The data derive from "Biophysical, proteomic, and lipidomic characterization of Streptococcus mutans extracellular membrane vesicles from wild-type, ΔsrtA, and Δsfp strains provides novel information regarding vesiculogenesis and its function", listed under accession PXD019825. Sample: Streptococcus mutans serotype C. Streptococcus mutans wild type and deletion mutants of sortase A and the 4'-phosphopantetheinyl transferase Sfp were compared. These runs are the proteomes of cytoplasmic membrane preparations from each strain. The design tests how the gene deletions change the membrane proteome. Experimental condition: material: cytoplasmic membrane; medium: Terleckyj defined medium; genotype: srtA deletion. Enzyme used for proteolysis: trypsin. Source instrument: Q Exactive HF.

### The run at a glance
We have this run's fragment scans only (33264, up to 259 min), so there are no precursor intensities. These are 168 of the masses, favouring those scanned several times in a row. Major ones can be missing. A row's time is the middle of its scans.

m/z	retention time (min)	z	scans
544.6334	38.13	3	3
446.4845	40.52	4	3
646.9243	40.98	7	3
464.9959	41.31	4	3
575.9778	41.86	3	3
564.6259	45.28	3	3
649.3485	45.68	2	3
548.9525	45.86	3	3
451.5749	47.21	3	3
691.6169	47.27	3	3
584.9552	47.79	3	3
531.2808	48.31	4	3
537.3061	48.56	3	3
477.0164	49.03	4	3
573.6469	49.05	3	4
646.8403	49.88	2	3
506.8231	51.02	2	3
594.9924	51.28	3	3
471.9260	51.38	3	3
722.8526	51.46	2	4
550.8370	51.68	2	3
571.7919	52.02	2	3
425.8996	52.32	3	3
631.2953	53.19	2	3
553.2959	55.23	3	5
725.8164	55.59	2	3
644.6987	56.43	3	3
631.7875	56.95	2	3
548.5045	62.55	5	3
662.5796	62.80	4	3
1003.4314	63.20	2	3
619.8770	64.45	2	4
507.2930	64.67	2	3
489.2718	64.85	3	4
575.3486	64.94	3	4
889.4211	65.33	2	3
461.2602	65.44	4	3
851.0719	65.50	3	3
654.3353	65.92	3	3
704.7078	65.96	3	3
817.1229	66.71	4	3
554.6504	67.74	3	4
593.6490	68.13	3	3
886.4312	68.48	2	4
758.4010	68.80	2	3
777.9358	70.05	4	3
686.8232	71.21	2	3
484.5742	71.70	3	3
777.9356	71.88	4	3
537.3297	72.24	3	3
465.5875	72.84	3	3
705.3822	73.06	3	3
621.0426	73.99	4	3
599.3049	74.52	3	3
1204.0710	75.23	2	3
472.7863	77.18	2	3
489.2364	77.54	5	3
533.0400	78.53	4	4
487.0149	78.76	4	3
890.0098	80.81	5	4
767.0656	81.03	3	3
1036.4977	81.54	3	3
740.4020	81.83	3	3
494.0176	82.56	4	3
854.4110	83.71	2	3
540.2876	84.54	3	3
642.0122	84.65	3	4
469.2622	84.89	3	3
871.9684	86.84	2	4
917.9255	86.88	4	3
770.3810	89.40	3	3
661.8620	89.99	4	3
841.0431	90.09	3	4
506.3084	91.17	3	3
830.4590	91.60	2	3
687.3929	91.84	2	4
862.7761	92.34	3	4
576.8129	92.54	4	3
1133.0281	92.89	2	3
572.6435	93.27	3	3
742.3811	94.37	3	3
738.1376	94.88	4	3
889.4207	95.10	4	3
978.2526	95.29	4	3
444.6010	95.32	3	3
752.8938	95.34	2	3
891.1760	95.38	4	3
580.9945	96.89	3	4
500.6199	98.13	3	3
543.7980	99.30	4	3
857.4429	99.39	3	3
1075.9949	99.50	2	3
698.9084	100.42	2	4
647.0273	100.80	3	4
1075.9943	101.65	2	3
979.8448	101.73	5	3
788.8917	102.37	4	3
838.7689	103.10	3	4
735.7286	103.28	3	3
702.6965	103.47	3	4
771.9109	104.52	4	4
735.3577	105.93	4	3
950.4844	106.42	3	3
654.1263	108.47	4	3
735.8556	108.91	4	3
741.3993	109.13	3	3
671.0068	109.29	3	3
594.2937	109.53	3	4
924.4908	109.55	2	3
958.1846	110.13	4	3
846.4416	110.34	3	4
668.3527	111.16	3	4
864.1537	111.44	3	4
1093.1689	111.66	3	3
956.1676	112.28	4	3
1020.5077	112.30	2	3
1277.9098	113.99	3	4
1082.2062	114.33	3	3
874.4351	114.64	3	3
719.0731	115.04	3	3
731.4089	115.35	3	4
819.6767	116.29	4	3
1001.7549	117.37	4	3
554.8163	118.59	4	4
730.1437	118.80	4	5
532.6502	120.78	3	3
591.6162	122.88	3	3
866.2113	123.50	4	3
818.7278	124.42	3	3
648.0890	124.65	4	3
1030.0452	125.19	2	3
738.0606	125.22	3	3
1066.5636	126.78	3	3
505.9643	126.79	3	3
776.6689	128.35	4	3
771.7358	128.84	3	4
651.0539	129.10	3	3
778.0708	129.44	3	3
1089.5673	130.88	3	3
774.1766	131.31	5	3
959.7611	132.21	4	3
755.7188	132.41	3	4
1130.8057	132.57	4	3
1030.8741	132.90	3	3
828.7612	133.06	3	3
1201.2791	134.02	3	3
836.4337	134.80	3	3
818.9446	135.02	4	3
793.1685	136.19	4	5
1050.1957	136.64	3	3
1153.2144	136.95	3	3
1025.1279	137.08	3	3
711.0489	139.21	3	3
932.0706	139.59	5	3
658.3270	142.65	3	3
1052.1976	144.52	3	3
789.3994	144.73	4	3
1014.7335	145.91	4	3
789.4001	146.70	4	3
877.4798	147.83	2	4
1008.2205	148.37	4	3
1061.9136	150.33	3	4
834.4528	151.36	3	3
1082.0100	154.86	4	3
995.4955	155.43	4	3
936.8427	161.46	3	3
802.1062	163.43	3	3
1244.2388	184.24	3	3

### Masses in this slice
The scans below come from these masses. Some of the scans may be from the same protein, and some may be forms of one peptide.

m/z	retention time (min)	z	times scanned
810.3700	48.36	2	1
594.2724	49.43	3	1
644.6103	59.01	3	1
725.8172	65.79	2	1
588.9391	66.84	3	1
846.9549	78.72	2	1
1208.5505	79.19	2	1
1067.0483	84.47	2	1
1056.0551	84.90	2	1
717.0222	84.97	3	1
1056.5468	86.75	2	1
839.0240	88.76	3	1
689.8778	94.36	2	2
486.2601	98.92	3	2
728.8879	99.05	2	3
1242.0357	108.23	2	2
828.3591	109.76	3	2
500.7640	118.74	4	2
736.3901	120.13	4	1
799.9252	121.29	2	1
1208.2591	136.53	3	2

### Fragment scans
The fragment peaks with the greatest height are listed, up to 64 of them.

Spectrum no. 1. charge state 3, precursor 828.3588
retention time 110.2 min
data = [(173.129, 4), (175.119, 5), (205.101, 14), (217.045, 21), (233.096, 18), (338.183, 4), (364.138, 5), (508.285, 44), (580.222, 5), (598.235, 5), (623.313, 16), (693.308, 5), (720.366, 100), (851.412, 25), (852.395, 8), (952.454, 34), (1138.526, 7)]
Explained peaks: 175.119 y1 +R | 338.183 y2 +Y | 508.285 y4 +GL | 623.313 y5 +D | 720.366 y6 +P | 851.412 y7 +M | 952.454 y8 +T | 1138.526 y9 +W | 233.096 b2 +TM | 364.138 b3 +M | 598.235 b5 +AY | 580.222 b5-H2O | 693.308 b6-H2O | 205.101 a2
Sequence: TMMAYLSSSGNSDWTMPDGLYR, 99%

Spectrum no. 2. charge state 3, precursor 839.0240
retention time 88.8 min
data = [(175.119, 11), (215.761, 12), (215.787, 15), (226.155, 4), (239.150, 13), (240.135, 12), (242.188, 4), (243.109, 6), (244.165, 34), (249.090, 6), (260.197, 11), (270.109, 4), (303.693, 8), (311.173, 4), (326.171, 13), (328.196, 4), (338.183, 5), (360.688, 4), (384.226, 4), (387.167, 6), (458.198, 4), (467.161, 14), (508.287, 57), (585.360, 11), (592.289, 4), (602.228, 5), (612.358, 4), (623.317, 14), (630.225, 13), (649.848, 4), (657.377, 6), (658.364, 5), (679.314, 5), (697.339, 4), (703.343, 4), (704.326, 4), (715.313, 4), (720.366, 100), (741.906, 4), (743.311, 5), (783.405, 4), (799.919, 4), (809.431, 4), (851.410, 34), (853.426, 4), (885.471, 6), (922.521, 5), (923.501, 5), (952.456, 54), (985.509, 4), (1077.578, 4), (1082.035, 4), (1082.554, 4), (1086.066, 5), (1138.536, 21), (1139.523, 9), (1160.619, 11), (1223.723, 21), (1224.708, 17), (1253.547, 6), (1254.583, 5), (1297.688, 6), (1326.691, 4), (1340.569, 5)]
Against scan 1, this peptide measures about 32.00 Da heavier. Recurring here: that scan's y1, y2, y4, y5, y6, y7, y8 and y9. Moved by the same mass: scan 1's b5 to 630.225.
Explained peaks: 175.119 y1 +R | 338.183 y2 +Y | 508.287 y4 +GL | 623.317 y5 +D | 720.366 y6 +P | 360.688 y6^2 | 851.410 y7 +M | 952.456 y8 +T | 1138.536 y9 +W | 1253.547 y10 +D | 249.090 b2 +TM[+15.9949] | 467.161 b4 +M[+15.9949]A | 630.225 b5 +Y | 743.311 b6 +L | 703.343 y6-NH3 | 679.314 b6-CH4SO | 602.228 a5 | 715.313 a6 | 270.109 internal PDG
Sequence: TM[+15.9949]M[+15.9949]AYLSSSGNSDWTMPDGLYR, 99%

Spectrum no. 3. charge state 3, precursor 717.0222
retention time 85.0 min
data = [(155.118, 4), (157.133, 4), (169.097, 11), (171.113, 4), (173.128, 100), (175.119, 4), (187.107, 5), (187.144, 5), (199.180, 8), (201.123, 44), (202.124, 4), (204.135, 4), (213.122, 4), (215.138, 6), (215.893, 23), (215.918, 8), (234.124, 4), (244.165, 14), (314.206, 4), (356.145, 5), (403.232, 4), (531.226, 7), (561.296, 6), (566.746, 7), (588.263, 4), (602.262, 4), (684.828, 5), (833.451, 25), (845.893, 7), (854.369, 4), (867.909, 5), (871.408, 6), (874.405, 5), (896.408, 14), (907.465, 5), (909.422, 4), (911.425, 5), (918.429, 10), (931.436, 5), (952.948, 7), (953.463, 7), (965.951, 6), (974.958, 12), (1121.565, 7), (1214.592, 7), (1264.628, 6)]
Explained peaks: 204.135 y2 +GK | 403.232 y4 +QA | 833.451 y8 | 867.909 y17^2 | 918.429 y18^2 +T | 974.958 y19^2 +L | 201.123 b2 +TV | 314.206 b3 +L | 187.107 y2-NH3 | 909.422 y18-H2O^2 | 965.951 y19-H2O^2 | 173.128 a2 | 171.113 internal GL | 187.144 internal LT-CO | 215.138 internal LT | 202.124 b2 iso1
Sequence: TVLTYGTGTEAAIPGLYQAGK plus a calcium ion in place of two protons (+37.947 Da), site not determined, 40%

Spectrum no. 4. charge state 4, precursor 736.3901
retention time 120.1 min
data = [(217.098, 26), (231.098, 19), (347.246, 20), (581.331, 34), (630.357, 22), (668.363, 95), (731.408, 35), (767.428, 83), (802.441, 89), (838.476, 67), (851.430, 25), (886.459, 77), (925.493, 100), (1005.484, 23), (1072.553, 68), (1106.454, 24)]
Explained peaks: 581.331 y5 | 668.363 y6 +S | 767.428 y7 +V | 838.476 y8 +A | 925.493 y9 +S | 1072.553 y10 +F | 886.459 b18^2 | 231.098 internal TE
Sequence: VAEATELTKKDSAAAVDAVFSAVSSYLAK, 90%

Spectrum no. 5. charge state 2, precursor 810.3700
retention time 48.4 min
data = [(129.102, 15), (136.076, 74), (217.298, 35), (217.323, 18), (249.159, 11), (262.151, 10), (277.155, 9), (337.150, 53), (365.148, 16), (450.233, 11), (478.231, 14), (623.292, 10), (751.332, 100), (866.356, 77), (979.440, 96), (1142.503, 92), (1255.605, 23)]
Explained peaks: 262.151 y2 +SR | 751.332 y8 | 866.356 y9 +N[+0.9840] | 979.440 y10 +L | 1142.503 y11 +Y | 1255.605 y12 +L | 365.148 b4 | 478.231 b5 +L | 623.292 b6-H2O | 337.150 a4 | 450.233 a5 | 249.159 internal YL-CO | 277.155 internal YL | 136.076 immonium Y
Sequence: SGGYLYLN[+0.9840]GSSGSNSR, 90%

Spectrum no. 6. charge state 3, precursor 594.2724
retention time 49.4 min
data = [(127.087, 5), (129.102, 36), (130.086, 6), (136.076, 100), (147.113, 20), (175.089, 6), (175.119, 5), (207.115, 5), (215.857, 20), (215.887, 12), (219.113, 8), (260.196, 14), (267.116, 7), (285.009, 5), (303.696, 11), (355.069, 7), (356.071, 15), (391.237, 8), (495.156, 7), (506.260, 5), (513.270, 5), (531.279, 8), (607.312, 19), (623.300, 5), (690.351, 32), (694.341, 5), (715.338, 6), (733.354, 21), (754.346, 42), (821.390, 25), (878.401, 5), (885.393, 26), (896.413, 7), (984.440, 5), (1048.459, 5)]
Explained peaks: 147.113 y1 +K | 260.196 y2 +L | 391.237 y3 +M | 506.260 y4 +D | 607.312 y5 +T | 754.346 y6 +M[+15.9949] | 885.393 y7 +M | 1048.459 y8 +Y | 733.354 b7 | 896.413 b8 +Y | 129.102 y1-H2O | 130.086 y1-NH3 | 690.351 y6-CH4SO | 821.390 y7-CH4SO | 715.338 b7-H2O | 878.401 b8-H2O | 175.089 a2 | 495.156 internal MM[+15.9949]TD | 136.076 immonium Y
Sequence: AMKETTAYMM[+15.9949]TDMLK, 95%

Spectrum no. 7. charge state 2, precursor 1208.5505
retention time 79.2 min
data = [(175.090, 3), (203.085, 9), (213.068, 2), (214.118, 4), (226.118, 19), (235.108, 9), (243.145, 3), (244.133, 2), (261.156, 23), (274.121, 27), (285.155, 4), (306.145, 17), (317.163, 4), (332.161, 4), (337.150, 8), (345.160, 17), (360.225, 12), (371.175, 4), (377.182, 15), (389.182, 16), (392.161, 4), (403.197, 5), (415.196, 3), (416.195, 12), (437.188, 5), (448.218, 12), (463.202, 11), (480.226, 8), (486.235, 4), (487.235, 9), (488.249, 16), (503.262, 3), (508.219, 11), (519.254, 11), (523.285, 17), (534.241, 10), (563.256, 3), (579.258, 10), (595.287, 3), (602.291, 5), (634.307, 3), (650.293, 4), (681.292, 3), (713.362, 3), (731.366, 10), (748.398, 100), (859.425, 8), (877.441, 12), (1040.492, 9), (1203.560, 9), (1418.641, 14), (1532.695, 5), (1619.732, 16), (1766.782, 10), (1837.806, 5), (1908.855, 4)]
Explained peaks: 261.156 y2 +NK | 360.225 y3 +V | 523.285 y4 +Y | 748.398 y6 +PQ | 877.441 y7 +E | 1040.492 y8 +Y | 1203.560 y9 +Y | 1418.641 y12 +GGT | 1532.695 y13 +N | 1619.732 y14 +S | 1766.782 y15 +F | 1837.806 y16 +A | 1908.855 y17 +A | 203.085 b2 +MA | 274.121 b3 +A | 345.160 b4 +A | 508.219 b5 +Y | 579.258 b6 +A | 650.293 b7 +A | 243.145 y2-H2O | 244.133 y2-NH3 | 731.366 y6-NH3 | 859.425 y7-H2O | 175.090 a2 | 317.163 a4 | 480.226 a5 | 214.118 internal VN | 226.118 internal PQ | 235.108 internal AY | 306.145 internal AAY | 377.182 internal YVN | 389.182 internal PQY | 488.249 internal PQYV | 602.291 internal PQYVN
Sequence: MAAAYAAFSNGGTYYEPQYVNK, 99%

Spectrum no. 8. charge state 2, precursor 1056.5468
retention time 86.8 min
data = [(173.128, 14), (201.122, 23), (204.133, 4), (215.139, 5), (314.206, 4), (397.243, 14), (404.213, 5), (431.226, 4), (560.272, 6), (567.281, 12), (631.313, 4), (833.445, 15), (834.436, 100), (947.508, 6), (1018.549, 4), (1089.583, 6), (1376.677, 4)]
Explained peaks: 204.133 y2 +GK | 404.213 y4 +Q[+0.9840]A | 567.281 y5 +Y | 834.436 y8 +PGL | 947.508 y9 +I | 1018.549 y10 +A | 1089.583 y11 +A | 1376.677 y14 +GTE | 201.122 b2 +TV | 314.206 b3 +L | 397.243 b4-H2O | 173.128 a2 | 215.139 internal LT | 431.226 internal PGLY | 560.272 internal PGLYQ[+0.9840]
Sequence: TVLTYGTGTEAAIPGLYQ[+0.9840]AGK, 85%

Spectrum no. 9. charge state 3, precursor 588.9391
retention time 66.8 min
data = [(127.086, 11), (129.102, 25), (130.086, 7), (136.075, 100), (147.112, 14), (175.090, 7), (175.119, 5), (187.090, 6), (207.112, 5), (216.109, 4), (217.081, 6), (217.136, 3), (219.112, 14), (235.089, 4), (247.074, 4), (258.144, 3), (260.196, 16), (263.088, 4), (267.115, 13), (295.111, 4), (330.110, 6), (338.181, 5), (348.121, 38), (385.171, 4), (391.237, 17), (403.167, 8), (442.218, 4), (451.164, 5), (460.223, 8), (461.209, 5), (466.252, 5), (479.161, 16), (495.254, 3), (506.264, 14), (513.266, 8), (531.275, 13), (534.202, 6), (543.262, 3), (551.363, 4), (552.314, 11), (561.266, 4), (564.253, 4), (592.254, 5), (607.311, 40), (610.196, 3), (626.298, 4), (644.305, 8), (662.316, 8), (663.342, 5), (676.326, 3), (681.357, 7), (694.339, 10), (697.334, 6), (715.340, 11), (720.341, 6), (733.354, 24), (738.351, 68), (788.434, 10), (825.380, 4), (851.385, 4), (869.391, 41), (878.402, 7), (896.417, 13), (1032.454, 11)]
Relative to scan 6, this peptide measures about 16.00 Da lighter. The peaks in common include that scan's b7, b8, y1, y2, y3, y4 and y5. Shifted by that mass: that scan's y6 to 738.351, y7 to 869.391, y8 to 1032.454.
Explained peaks: 147.112 y1 +K | 260.196 y2 +L | 391.237 y3 +M | 506.264 y4 +D | 607.311 y5 +T | 738.351 y6 +M | 869.391 y7 +M | 1032.454 y8 +Y | 460.223 b4 | 561.266 b5 +T | 662.316 b6 +T | 733.354 b7 +A | 896.417 b8 +Y | 129.102 y1-H2O | 130.086 y1-NH3 | 720.341 y6-H2O | 851.385 y7-H2O | 543.262 b5-H2O | 644.305 b6-H2O | 715.340 b7-H2O | 878.402 b8-H2O | 175.090 a2 | 217.081 internal TD | 247.074 internal DM | 258.144 internal KE | 263.088 internal MM | 267.115 internal YM-CO | 295.111 internal YM | 330.110 internal MTD-H2O | 348.121 internal MTD | 479.161 internal MMTD | 136.075 immonium Y
Sequence: AMKETTAYMMTDMLK, 99%

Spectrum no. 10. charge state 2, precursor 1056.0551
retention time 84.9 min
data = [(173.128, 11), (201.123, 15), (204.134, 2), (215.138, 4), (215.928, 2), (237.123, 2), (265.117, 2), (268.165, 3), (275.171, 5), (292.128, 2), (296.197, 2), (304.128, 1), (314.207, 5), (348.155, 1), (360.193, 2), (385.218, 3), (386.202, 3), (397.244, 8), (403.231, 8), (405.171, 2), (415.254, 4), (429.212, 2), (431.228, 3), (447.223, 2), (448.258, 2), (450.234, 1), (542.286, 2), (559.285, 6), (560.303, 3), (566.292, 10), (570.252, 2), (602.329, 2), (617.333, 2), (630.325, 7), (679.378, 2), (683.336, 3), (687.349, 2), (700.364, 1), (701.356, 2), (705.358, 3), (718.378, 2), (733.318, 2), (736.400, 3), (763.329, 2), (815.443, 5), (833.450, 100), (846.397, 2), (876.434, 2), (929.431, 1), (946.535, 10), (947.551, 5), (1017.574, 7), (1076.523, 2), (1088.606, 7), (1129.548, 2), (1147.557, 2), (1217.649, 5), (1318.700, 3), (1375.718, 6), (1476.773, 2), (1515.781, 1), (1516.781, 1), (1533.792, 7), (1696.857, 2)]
Against scan 8, this peptide measures about 0.98 Da lighter. The peaks in common include scan 8's b2, b3 and y2. Moved by the same mass: scan 8's y4 to 403.231, y5 to 566.292, y8 to 833.450, y9 to 946.535, y10 to 1017.574.
Explained peaks: 204.134 y2 +GK | 275.171 y3 +A | 403.231 y4 +Q | 566.292 y5 +Y | 679.378 y6 +L | 833.450 y8 +PG | 946.535 y9 +I | 1017.574 y10 +A | 1088.606 y11 +A | 1217.649 y12 +E | 1318.700 y13 +T | 1476.773 y15 +TG | 1533.792 y16 +G | 1696.857 y17 +Y | 201.123 b2 +TV | 314.207 b3 +L | 415.254 b4 +T | 1375.718 b14 | 385.218 y4-H2O | 386.202 y4-NH3 | 1515.781 y16-H2O | 1516.781 y16-NH3 | 296.197 b3-H2O | 397.244 b4-H2O | 560.303 b5-H2O | 617.333 b6-H2O | 718.378 b7-H2O | 1076.523 b11-H2O | 1147.557 b12-H2O | 173.128 a2 | 215.138 internal LT | 237.123 internal TY-CO | 265.117 internal TY | 268.165 internal IPG | 292.128 internal YQ | 431.228 internal PGLY | 559.285 internal PGLYQ | 630.325 internal PGLYQA
Sequence: TVLTYGTGTEAAIPGLYQAGK, 99%

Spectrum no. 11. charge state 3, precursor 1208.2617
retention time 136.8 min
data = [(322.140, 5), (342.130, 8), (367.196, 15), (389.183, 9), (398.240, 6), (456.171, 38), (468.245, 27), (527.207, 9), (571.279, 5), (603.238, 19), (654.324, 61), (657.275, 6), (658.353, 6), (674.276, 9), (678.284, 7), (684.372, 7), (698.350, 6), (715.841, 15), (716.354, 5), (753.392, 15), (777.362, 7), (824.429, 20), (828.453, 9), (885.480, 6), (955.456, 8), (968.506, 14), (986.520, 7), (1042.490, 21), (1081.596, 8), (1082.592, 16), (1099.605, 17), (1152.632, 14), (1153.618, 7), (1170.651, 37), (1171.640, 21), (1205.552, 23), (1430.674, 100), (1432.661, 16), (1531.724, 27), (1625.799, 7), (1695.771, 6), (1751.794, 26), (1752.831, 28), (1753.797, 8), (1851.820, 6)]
Explained peaks: 367.196 y3 +GYK | 468.245 y4 +T | 654.324 y5 +W | 753.392 y6 +V | 824.429 y7 +A | 955.456 y8 +M | 1042.490 y9 +S | 1205.552 y10 +Y | 1430.674 y12 +PQ | 715.841 y12^2 | 1531.724 y13 +T | 1751.794 y15 +GY | 398.240 b4 | 658.353 b6 +PY | 828.453 b8 +GL | 885.480 b9 +G | 986.520 b10 +T | 1099.605 b11 +I | 1170.651 b12 +A | 1625.799 b16 | 698.350 b7-NH3 | 968.506 b10-H2O | 1081.596 b11-H2O | 1082.592 b11-NH3 | 1152.632 b12-H2O | 1153.618 b12-NH3 | 322.140 internal GYT | 342.130 internal PDE | 389.183 internal PQY | 456.171 internal PDEN | 603.238 internal PDENF | 678.284 internal PQYSMA
Sequence: LGINPYGLGTIAPDENFVGYTPQYSMAVWTGYK, 99%

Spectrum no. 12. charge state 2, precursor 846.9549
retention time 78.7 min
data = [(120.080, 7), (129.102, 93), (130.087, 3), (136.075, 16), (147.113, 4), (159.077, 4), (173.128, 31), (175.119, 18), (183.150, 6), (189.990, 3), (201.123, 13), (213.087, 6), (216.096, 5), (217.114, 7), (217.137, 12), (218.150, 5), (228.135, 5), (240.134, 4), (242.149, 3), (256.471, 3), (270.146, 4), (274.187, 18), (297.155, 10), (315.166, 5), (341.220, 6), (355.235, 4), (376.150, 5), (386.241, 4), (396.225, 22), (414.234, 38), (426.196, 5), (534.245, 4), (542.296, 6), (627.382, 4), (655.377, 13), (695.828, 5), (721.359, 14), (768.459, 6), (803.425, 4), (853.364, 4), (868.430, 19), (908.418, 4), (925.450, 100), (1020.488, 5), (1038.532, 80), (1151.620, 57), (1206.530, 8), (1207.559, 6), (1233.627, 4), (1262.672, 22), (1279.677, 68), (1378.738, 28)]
Explained peaks: 175.119 y1 +R | 274.187 y2 +V | 721.359 y6 | 868.430 y7 +F | 925.450 y8 +G | 1038.532 y9 +I | 1151.620 y10 +L | 1279.677 y11 +Q | 1378.738 y12 +V | 315.166 b3 +GEK | 414.234 b4 +V | 542.296 b5 +Q | 655.377 b6 +L | 768.459 b7 +I | 908.418 y8-NH3 | 297.155 b3-H2O | 396.225 b4-H2O | 159.077 a2 | 386.241 a4 | 627.382 a6 | 228.135 internal VQ | 242.149 internal QL | 341.220 internal VQL | 355.235 internal QLI | 120.080 immonium F
Sequence: GEKVQLIGFGNFEVR, 99%

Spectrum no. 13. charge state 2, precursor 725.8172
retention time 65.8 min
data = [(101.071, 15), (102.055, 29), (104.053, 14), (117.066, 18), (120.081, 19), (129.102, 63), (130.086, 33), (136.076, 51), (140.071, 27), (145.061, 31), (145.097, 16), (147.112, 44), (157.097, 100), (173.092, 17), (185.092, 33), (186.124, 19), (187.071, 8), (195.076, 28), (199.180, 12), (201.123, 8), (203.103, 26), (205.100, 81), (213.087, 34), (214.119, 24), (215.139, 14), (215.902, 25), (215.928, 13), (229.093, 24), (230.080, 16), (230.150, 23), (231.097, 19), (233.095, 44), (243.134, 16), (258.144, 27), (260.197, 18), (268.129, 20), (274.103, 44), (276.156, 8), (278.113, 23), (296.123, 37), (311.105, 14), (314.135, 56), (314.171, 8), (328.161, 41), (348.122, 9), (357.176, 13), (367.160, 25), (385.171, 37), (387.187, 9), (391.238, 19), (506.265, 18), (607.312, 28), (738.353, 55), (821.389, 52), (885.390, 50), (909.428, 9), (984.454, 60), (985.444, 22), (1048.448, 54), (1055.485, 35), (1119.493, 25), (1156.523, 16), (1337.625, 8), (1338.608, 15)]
Compared with scan 6, this peptide measures about 330.18 Da lighter. The peaks in common include scan 6's y1, y2, y3, y4, y5, y7 and y8.
Explained peaks: 147.112 y1 +K | 260.197 y2 +L | 391.238 y3 +M | 506.265 y4 +D | 607.312 y5 +T | 738.353 y6 +M | 885.390 y7 +M[+15.9949] | 1048.448 y8 +Y | 1119.493 y9 +A | 231.097 b2 +ET | 129.102 y1-H2O | 130.086 y1-NH3 | 821.389 y7-CH4SO | 984.454 y8-CH4SO | 1055.485 y9-CH4SO | 213.087 b2-H2O | 314.135 b3-H2O | 385.171 b4-H2O | 102.055 a1 | 203.103 a2 | 348.122 internal MTD | 104.053 immonium M | 136.076 immonium Y
Sequence: ETTAYM[+15.9949]MTDMLK, 98%

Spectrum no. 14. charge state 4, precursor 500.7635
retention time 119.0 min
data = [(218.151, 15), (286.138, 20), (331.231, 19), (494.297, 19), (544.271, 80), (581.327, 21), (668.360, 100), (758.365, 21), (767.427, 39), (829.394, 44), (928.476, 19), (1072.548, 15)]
Compared with scan 4, this peptide measures about 942.51 Da lighter. Shared peaks include that scan's y5, y6, y7 and y10.
Explained peaks: 218.151 y2 +AK | 331.231 y3 +L | 494.297 y4 +Y | 581.327 y5 +S | 668.360 y6 +S | 767.427 y7 +V | 1072.548 y10 +FSA | 544.271 b6 | 758.365 b8 +VD | 829.394 b9 +A | 928.476 b10 +V | 286.138 internal AVD
Sequence: KDSAAAVDAVFSAVSSYLAK, 99%

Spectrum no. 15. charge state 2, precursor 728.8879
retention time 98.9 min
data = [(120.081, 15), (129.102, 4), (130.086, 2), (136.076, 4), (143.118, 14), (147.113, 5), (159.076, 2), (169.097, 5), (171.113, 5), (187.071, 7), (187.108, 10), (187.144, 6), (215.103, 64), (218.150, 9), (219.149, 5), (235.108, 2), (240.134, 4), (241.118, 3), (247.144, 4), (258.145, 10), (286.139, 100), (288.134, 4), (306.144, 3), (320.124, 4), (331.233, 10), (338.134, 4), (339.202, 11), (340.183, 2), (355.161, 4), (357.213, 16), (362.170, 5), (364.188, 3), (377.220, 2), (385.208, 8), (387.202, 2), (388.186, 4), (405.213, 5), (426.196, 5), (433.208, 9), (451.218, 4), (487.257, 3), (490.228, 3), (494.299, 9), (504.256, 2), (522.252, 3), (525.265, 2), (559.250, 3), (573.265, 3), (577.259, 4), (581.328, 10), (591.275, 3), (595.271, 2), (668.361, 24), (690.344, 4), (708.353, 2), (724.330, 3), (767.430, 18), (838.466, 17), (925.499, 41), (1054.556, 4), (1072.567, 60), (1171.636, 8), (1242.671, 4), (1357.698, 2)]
Relative to scan 14, this peptide measures about 543.26 Da lighter. The peaks in common include scan 14's y2, y3, y4, y5, y6, y7 and y10. Shifted by that mass: that scan's b8 to 215.103 (b2 here), b10 to 385.208 (b4 here).
Explained peaks: 147.113 y1 +K | 218.150 y2 +A | 331.233 y3 +L | 494.299 y4 +Y | 581.328 y5 +S | 668.361 y6 +S | 767.430 y7 +V | 838.466 y8 +A | 925.499 y9 +S | 1072.567 y10 +F | 1171.636 y11 +V | 1242.671 y12 +A | 1357.698 y13 +D | 215.103 b2 +VD | 286.139 b3 +A | 385.208 b4 +V | 690.344 b7 +FSA | 129.102 y1-H2O | 130.086 y1-NH3 | 1054.556 y10-H2O | 187.108 a2 | 258.145 a3 | 357.213 a4 | 143.118 internal AV-CO | 159.076 internal SA | 171.113 internal AV | 187.071 internal DA | 219.149 internal VF-CO | 235.108 internal FS | 247.144 internal VF | 288.134 internal FSA-H2O | 306.144 internal FSA | 320.124 internal SSY-H2O | 338.134 internal SSY | 364.188 internal SYL | 405.213 internal AVFS | 433.208 internal DAVF | 451.218 internal SSYL | 120.081 immonium F | 136.076 immonium Y
Sequence: VDAVFSAVSSYLAK, 99%

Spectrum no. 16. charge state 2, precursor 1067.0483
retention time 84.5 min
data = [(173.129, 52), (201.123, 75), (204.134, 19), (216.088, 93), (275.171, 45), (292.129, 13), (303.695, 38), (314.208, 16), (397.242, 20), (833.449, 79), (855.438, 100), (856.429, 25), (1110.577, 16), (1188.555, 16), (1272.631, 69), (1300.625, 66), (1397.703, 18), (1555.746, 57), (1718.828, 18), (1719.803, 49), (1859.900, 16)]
Explained peaks: 204.134 y2 +GK | 275.171 y3 +A | 833.449 y8 | 1555.746 y16 | 1718.828 y17 +Y | 201.123 b2 +TV | 314.208 b3 +L | 1300.625 b13 | 1397.703 b14 +P | 397.242 b4-H2O | 173.129 a2 | 292.129 internal YQ
Sequence: TVLTYGTGTEAAIPGLYQAGK with a sodium ion in place of a proton (+21.982 Da); the site is not settled, 40%

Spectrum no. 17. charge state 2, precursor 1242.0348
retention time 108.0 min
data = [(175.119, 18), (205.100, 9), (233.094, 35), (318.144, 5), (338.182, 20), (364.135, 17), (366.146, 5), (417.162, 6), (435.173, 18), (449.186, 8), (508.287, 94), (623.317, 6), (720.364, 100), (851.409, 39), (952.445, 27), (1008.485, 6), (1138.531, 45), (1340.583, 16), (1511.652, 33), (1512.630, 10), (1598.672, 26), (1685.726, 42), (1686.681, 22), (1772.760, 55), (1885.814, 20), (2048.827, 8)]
Same neutral mass as scan 1, at another charge, but 2 min earlier. Shared peaks include scan 1's y1, y2, y4, y5, y6, y7, y8 and y9.
Explained peaks: 175.119 y1 +R | 338.182 y2 +Y | 508.287 y4 +GL | 623.317 y5 +D | 720.364 y6 +P | 851.409 y7 +M | 952.445 y8 +T | 1138.531 y9 +W | 1340.583 y11 +SD | 1511.652 y13 +GN | 1598.672 y14 +S | 1685.726 y15 +S | 1772.760 y16 +S | 1885.814 y17 +L | 233.094 b2 +TM | 364.135 b3 +M | 435.173 b4 +A | 417.162 b4-H2O | 205.100 a2 | 366.146 internal MAY
Sequence: TMMAYLSSSGNSDWTMPDGLYR, 99%

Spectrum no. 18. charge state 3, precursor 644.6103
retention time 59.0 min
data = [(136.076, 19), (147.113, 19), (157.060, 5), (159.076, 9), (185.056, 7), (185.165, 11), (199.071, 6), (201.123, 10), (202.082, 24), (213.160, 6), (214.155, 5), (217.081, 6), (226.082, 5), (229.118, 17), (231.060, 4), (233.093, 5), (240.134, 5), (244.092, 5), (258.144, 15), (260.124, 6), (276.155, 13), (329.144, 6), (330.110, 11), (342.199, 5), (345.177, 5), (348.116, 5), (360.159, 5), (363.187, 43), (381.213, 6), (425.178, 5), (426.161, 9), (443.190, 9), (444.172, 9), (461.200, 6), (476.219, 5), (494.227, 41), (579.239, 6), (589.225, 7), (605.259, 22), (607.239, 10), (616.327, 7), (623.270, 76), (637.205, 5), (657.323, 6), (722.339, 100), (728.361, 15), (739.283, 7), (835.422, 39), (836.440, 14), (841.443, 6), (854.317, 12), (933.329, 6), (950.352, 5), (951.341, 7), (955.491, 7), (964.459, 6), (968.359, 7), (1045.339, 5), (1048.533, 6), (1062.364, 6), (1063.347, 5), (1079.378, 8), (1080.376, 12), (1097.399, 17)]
Explained peaks: 147.113 y1 +K | 276.155 y2 +E | 363.187 y3 +S | 494.227 y4 +M | 623.270 y5 +E | 722.339 y6 +V | 835.422 y7 +L | 964.459 y8 +E | 159.076 b2 +TG | 260.124 b3 +T | 461.200 b5 +SN | 739.283 b7 +YD | 854.317 b8 +D | 968.359 b9 +N | 1097.399 b10 +E | 258.144 y2-H2O | 345.177 y3-H2O | 476.219 y4-H2O | 605.259 y5-H2O | 329.144 b4-H2O | 443.190 b5-H2O | 444.172 b5-NH3 | 607.239 b6-NH3 | 950.352 b9-H2O | 1080.376 b10-NH3 | 185.165 internal LV-CO | 199.071 internal SE-H2O | 201.123 internal VE-CO | 213.160 internal LV | 217.081 internal SE | 226.082 internal NE-H2O | 229.118 internal VE | 231.060 internal DD | 244.092 internal NE | 342.199 internal ELV | 360.159 internal VEM | 136.076 immonium Y
Sequence: TGTSNYDDNELVEMSEK, 99%
Likely co-fragmented peptide: SNMNIAFEYAK/2 at m/z 644.30, with 202.082 b2 | 381.213 y3 | 657.323 y5 | 728.361 y6 | 841.443 y7 | 955.491 y8

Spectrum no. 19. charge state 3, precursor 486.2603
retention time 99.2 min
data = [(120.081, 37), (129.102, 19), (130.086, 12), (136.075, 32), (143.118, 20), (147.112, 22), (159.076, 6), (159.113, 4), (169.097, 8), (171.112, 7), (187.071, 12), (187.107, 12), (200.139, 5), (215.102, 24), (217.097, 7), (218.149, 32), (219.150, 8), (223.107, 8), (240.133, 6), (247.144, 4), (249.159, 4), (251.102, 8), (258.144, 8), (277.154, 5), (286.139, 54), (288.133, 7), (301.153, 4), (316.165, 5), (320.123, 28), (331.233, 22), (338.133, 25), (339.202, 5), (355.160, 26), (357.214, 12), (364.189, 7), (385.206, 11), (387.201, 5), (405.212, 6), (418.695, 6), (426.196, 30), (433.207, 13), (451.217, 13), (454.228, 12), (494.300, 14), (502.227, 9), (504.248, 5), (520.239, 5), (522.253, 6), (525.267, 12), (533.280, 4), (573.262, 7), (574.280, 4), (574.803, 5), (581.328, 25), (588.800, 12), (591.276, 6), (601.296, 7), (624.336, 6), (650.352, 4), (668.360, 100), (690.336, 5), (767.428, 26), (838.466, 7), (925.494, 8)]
Same neutral mass as scan 15, at another charge and at about the same time. Shared peaks include that scan's y2, y3, y4, y5, y6, y7, y8 and y9.
Explained peaks: 147.112 y1 +K | 218.149 y2 +A | 331.233 y3 +L | 494.300 y4 +Y | 581.328 y5 +S | 668.360 y6 +S | 767.428 y7 +V | 838.466 y8 +A | 925.494 y9 +S | 215.102 b2 +VD | 286.139 b3 +A | 385.206 b4 +V | 129.102 y1-H2O | 130.086 y1-NH3 | 200.139 y2-H2O | 650.352 y6-H2O | 601.296 b6-H2O | 187.107 a2 | 258.144 a3 | 357.214 a4 | 143.118 internal AV-CO | 159.076 internal SA | 171.112 internal AV | 187.071 internal DA | 219.150 internal VF-CO | 223.107 internal SY-CO | 247.144 internal VF | 249.159 internal YL-CO | 251.102 internal SY | 277.154 internal YL | 320.123 internal SSY-H2O | 338.133 internal SSY | 364.189 internal SYL | 405.212 internal AVFS | 433.207 internal DAVF | 451.217 internal SSYL | 120.081 immonium F | 136.075 immonium Y
Sequence: VDAVFSAVSSYLAK, 99%

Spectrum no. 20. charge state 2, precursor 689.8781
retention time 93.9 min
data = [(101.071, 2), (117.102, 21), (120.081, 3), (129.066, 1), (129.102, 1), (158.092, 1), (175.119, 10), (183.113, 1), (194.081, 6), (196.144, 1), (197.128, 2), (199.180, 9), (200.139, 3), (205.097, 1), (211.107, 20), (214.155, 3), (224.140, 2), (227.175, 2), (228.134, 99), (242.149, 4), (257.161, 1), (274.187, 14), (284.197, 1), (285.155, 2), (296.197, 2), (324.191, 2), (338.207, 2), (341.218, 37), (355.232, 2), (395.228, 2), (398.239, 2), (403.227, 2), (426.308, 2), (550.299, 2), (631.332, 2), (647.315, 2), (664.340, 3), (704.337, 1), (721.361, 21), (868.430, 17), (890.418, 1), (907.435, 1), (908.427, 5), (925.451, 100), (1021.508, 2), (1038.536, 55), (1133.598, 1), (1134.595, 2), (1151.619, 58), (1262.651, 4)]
Relative to scan 12, this peptide measures about 314.15 Da lighter. Shared peaks include scan 12's y1, y2, y6, y7, y8, y9 and y10. Moved by the same mass: scan 12's b6 to 341.218 (b3 here).
Explained peaks: 175.119 y1 +R | 274.187 y2 +V | 403.227 y3 +E | 550.299 y4 +F | 664.340 y5 +N | 721.361 y6 +G | 868.430 y7 +F | 925.451 y8 +G | 1038.536 y9 +I | 1151.619 y10 +L | 228.134 b2 +VQ | 341.218 b3 +L | 158.092 y1-NH3 | 257.161 y2-NH3 | 647.315 y5-NH3 | 704.337 y6-NH3 | 907.435 y8-H2O | 908.427 y8-NH3 | 1021.508 y9-NH3 | 1134.595 y10-NH3 | 1262.651 y11-NH3 | 631.332 y11-H2O^2 | 211.107 b2-NH3 | 324.191 b3-NH3 | 200.139 a2 | 199.180 internal LI-CO | 205.097 internal GF | 214.155 internal QL-CO | 227.175 internal LI | 242.149 internal QL | 284.197 internal LIG | 355.232 internal QLI | 101.071 immonium Q | 120.081 immonium F
Sequence: VQLIGFGNFEVR, 99%

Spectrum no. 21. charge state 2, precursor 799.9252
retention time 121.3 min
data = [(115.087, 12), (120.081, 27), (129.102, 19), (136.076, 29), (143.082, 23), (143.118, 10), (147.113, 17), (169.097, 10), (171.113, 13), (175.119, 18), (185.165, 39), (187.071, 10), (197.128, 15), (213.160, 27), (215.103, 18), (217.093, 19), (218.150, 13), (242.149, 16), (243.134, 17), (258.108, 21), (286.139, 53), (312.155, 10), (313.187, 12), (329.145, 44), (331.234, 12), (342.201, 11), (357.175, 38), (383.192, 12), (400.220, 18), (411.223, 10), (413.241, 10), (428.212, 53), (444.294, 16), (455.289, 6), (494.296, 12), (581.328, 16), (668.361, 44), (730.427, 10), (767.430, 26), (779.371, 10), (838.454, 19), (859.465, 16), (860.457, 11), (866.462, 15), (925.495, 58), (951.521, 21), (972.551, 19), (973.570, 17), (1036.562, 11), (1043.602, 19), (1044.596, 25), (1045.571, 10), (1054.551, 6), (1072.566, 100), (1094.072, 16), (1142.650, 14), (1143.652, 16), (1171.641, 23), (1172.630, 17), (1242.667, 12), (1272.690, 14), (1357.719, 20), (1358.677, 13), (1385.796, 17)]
Against scan 15, the neutral mass is about 142.07 Da heavier. Recurring here: that scan's y4, y5, y6, y7, y9, y10, y11 and y12. Shifted by that mass: scan 15's b2 to 357.175 (b4 here), b3 to 428.212 (b5 here).
Explained peaks: 147.113 y1 +K | 218.150 y2 +A | 331.234 y3 +L | 494.296 y4 +Y | 581.328 y5 +S | 668.361 y6 +S | 767.430 y7 +V | 925.495 y9 +SA | 1072.566 y10 +F | 1171.641 y11 +V | 1242.667 y12 +A | 143.082 b2 +AA | 242.149 b3 +V | 357.175 b4 +D | 428.212 b5 +A | 129.102 y1-H2O | 411.223 y8-NH3^2 | 1054.551 y10-H2O | 115.087 a2 | 400.220 a5 | 143.118 internal AV-CO | 171.113 internal AV | 187.071 internal DA | 215.103 internal VD | 286.139 internal AVD | 120.081 immonium F | 136.076 immonium Y
Sequence: AAVDAVFSAVSSYLAK, 99%

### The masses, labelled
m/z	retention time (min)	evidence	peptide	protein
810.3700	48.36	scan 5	SGGYLYLN[+0.9840]GSSGSNSR	pbp1a
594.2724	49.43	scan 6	AMKETTAYMM[+15.9949]TDMLK	pbp1a
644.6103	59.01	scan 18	TGTSNYDDNELVEMSEK	pbp1a
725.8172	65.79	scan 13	ETTAYM[+15.9949]MTDMLK	pbp1a
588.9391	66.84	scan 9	AMKETTAYMMTDMLK	pbp1a
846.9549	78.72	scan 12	GEKVQLIGFGNFEVR	hup
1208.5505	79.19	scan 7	MAAAYAAFSNGGTYYEPQYVNK	pbp1a
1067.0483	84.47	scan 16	TVLTYGTGTEAAIPGLYQAGK, carrying a sodium ion in place of a proton (+21.982 Da) at an undetermined site (only a guess)	pbp1a, if the peptide is right
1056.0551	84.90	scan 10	TVLTYGTGTEAAIPGLYQAGK	pbp1a
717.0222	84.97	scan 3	TVLTYGTGTEAAIPGLYQAGK + a calcium ion in place of two protons (+37.947 Da) (site open) (only a guess)	pbp1a, if the peptide is right
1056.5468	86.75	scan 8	TVLTYGTGTEAAIPGLYQ[+0.9840]AGK	pbp1a
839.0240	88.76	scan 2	TM[+15.9949]M[+15.9949]AYLSSSGNSDWTMPDGLYR	pbp1a
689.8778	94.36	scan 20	VQLIGFGNFEVR	hup
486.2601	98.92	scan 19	VDAVFSAVSSYLAK	hup
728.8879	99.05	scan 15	VDAVFSAVSSYLAK	hup
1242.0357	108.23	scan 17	TMMAYLSSSGNSDWTMPDGLYR	pbp1a
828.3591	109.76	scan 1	TMMAYLSSSGNSDWTMPDGLYR	pbp1a
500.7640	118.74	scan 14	KDSAAAVDAVFSAVSSYLAK	hup
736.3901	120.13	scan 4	VAEATELTKKDSAAAVDAVFSAVSSYLAK	hup
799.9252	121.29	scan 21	AAVDAVFSAVSSYLAK	hup
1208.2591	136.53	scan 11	LGINPYGLGTIAPDENFVGYTPQYSMAVWTGYK	pbp1a

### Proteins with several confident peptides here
- Scans 1, 2, 5, 6, 7, 8, 9, 10, 11, 13, 17 and 18: 8 peptides of Penicillin-binding protein PBP1A (pbp1a, A0AAX1K0V0). These scans cover residues 513-534, 552-637 and 657-694 of its 743 residues. Scans 3 and 16 may belong here too.
- Scans 4, 12, 14, 15, 19, 20 and 21: 6 peptides of DNA-binding protein HU (hup, Q9XB21). These scans cover residues 11-54 of its 91 residues.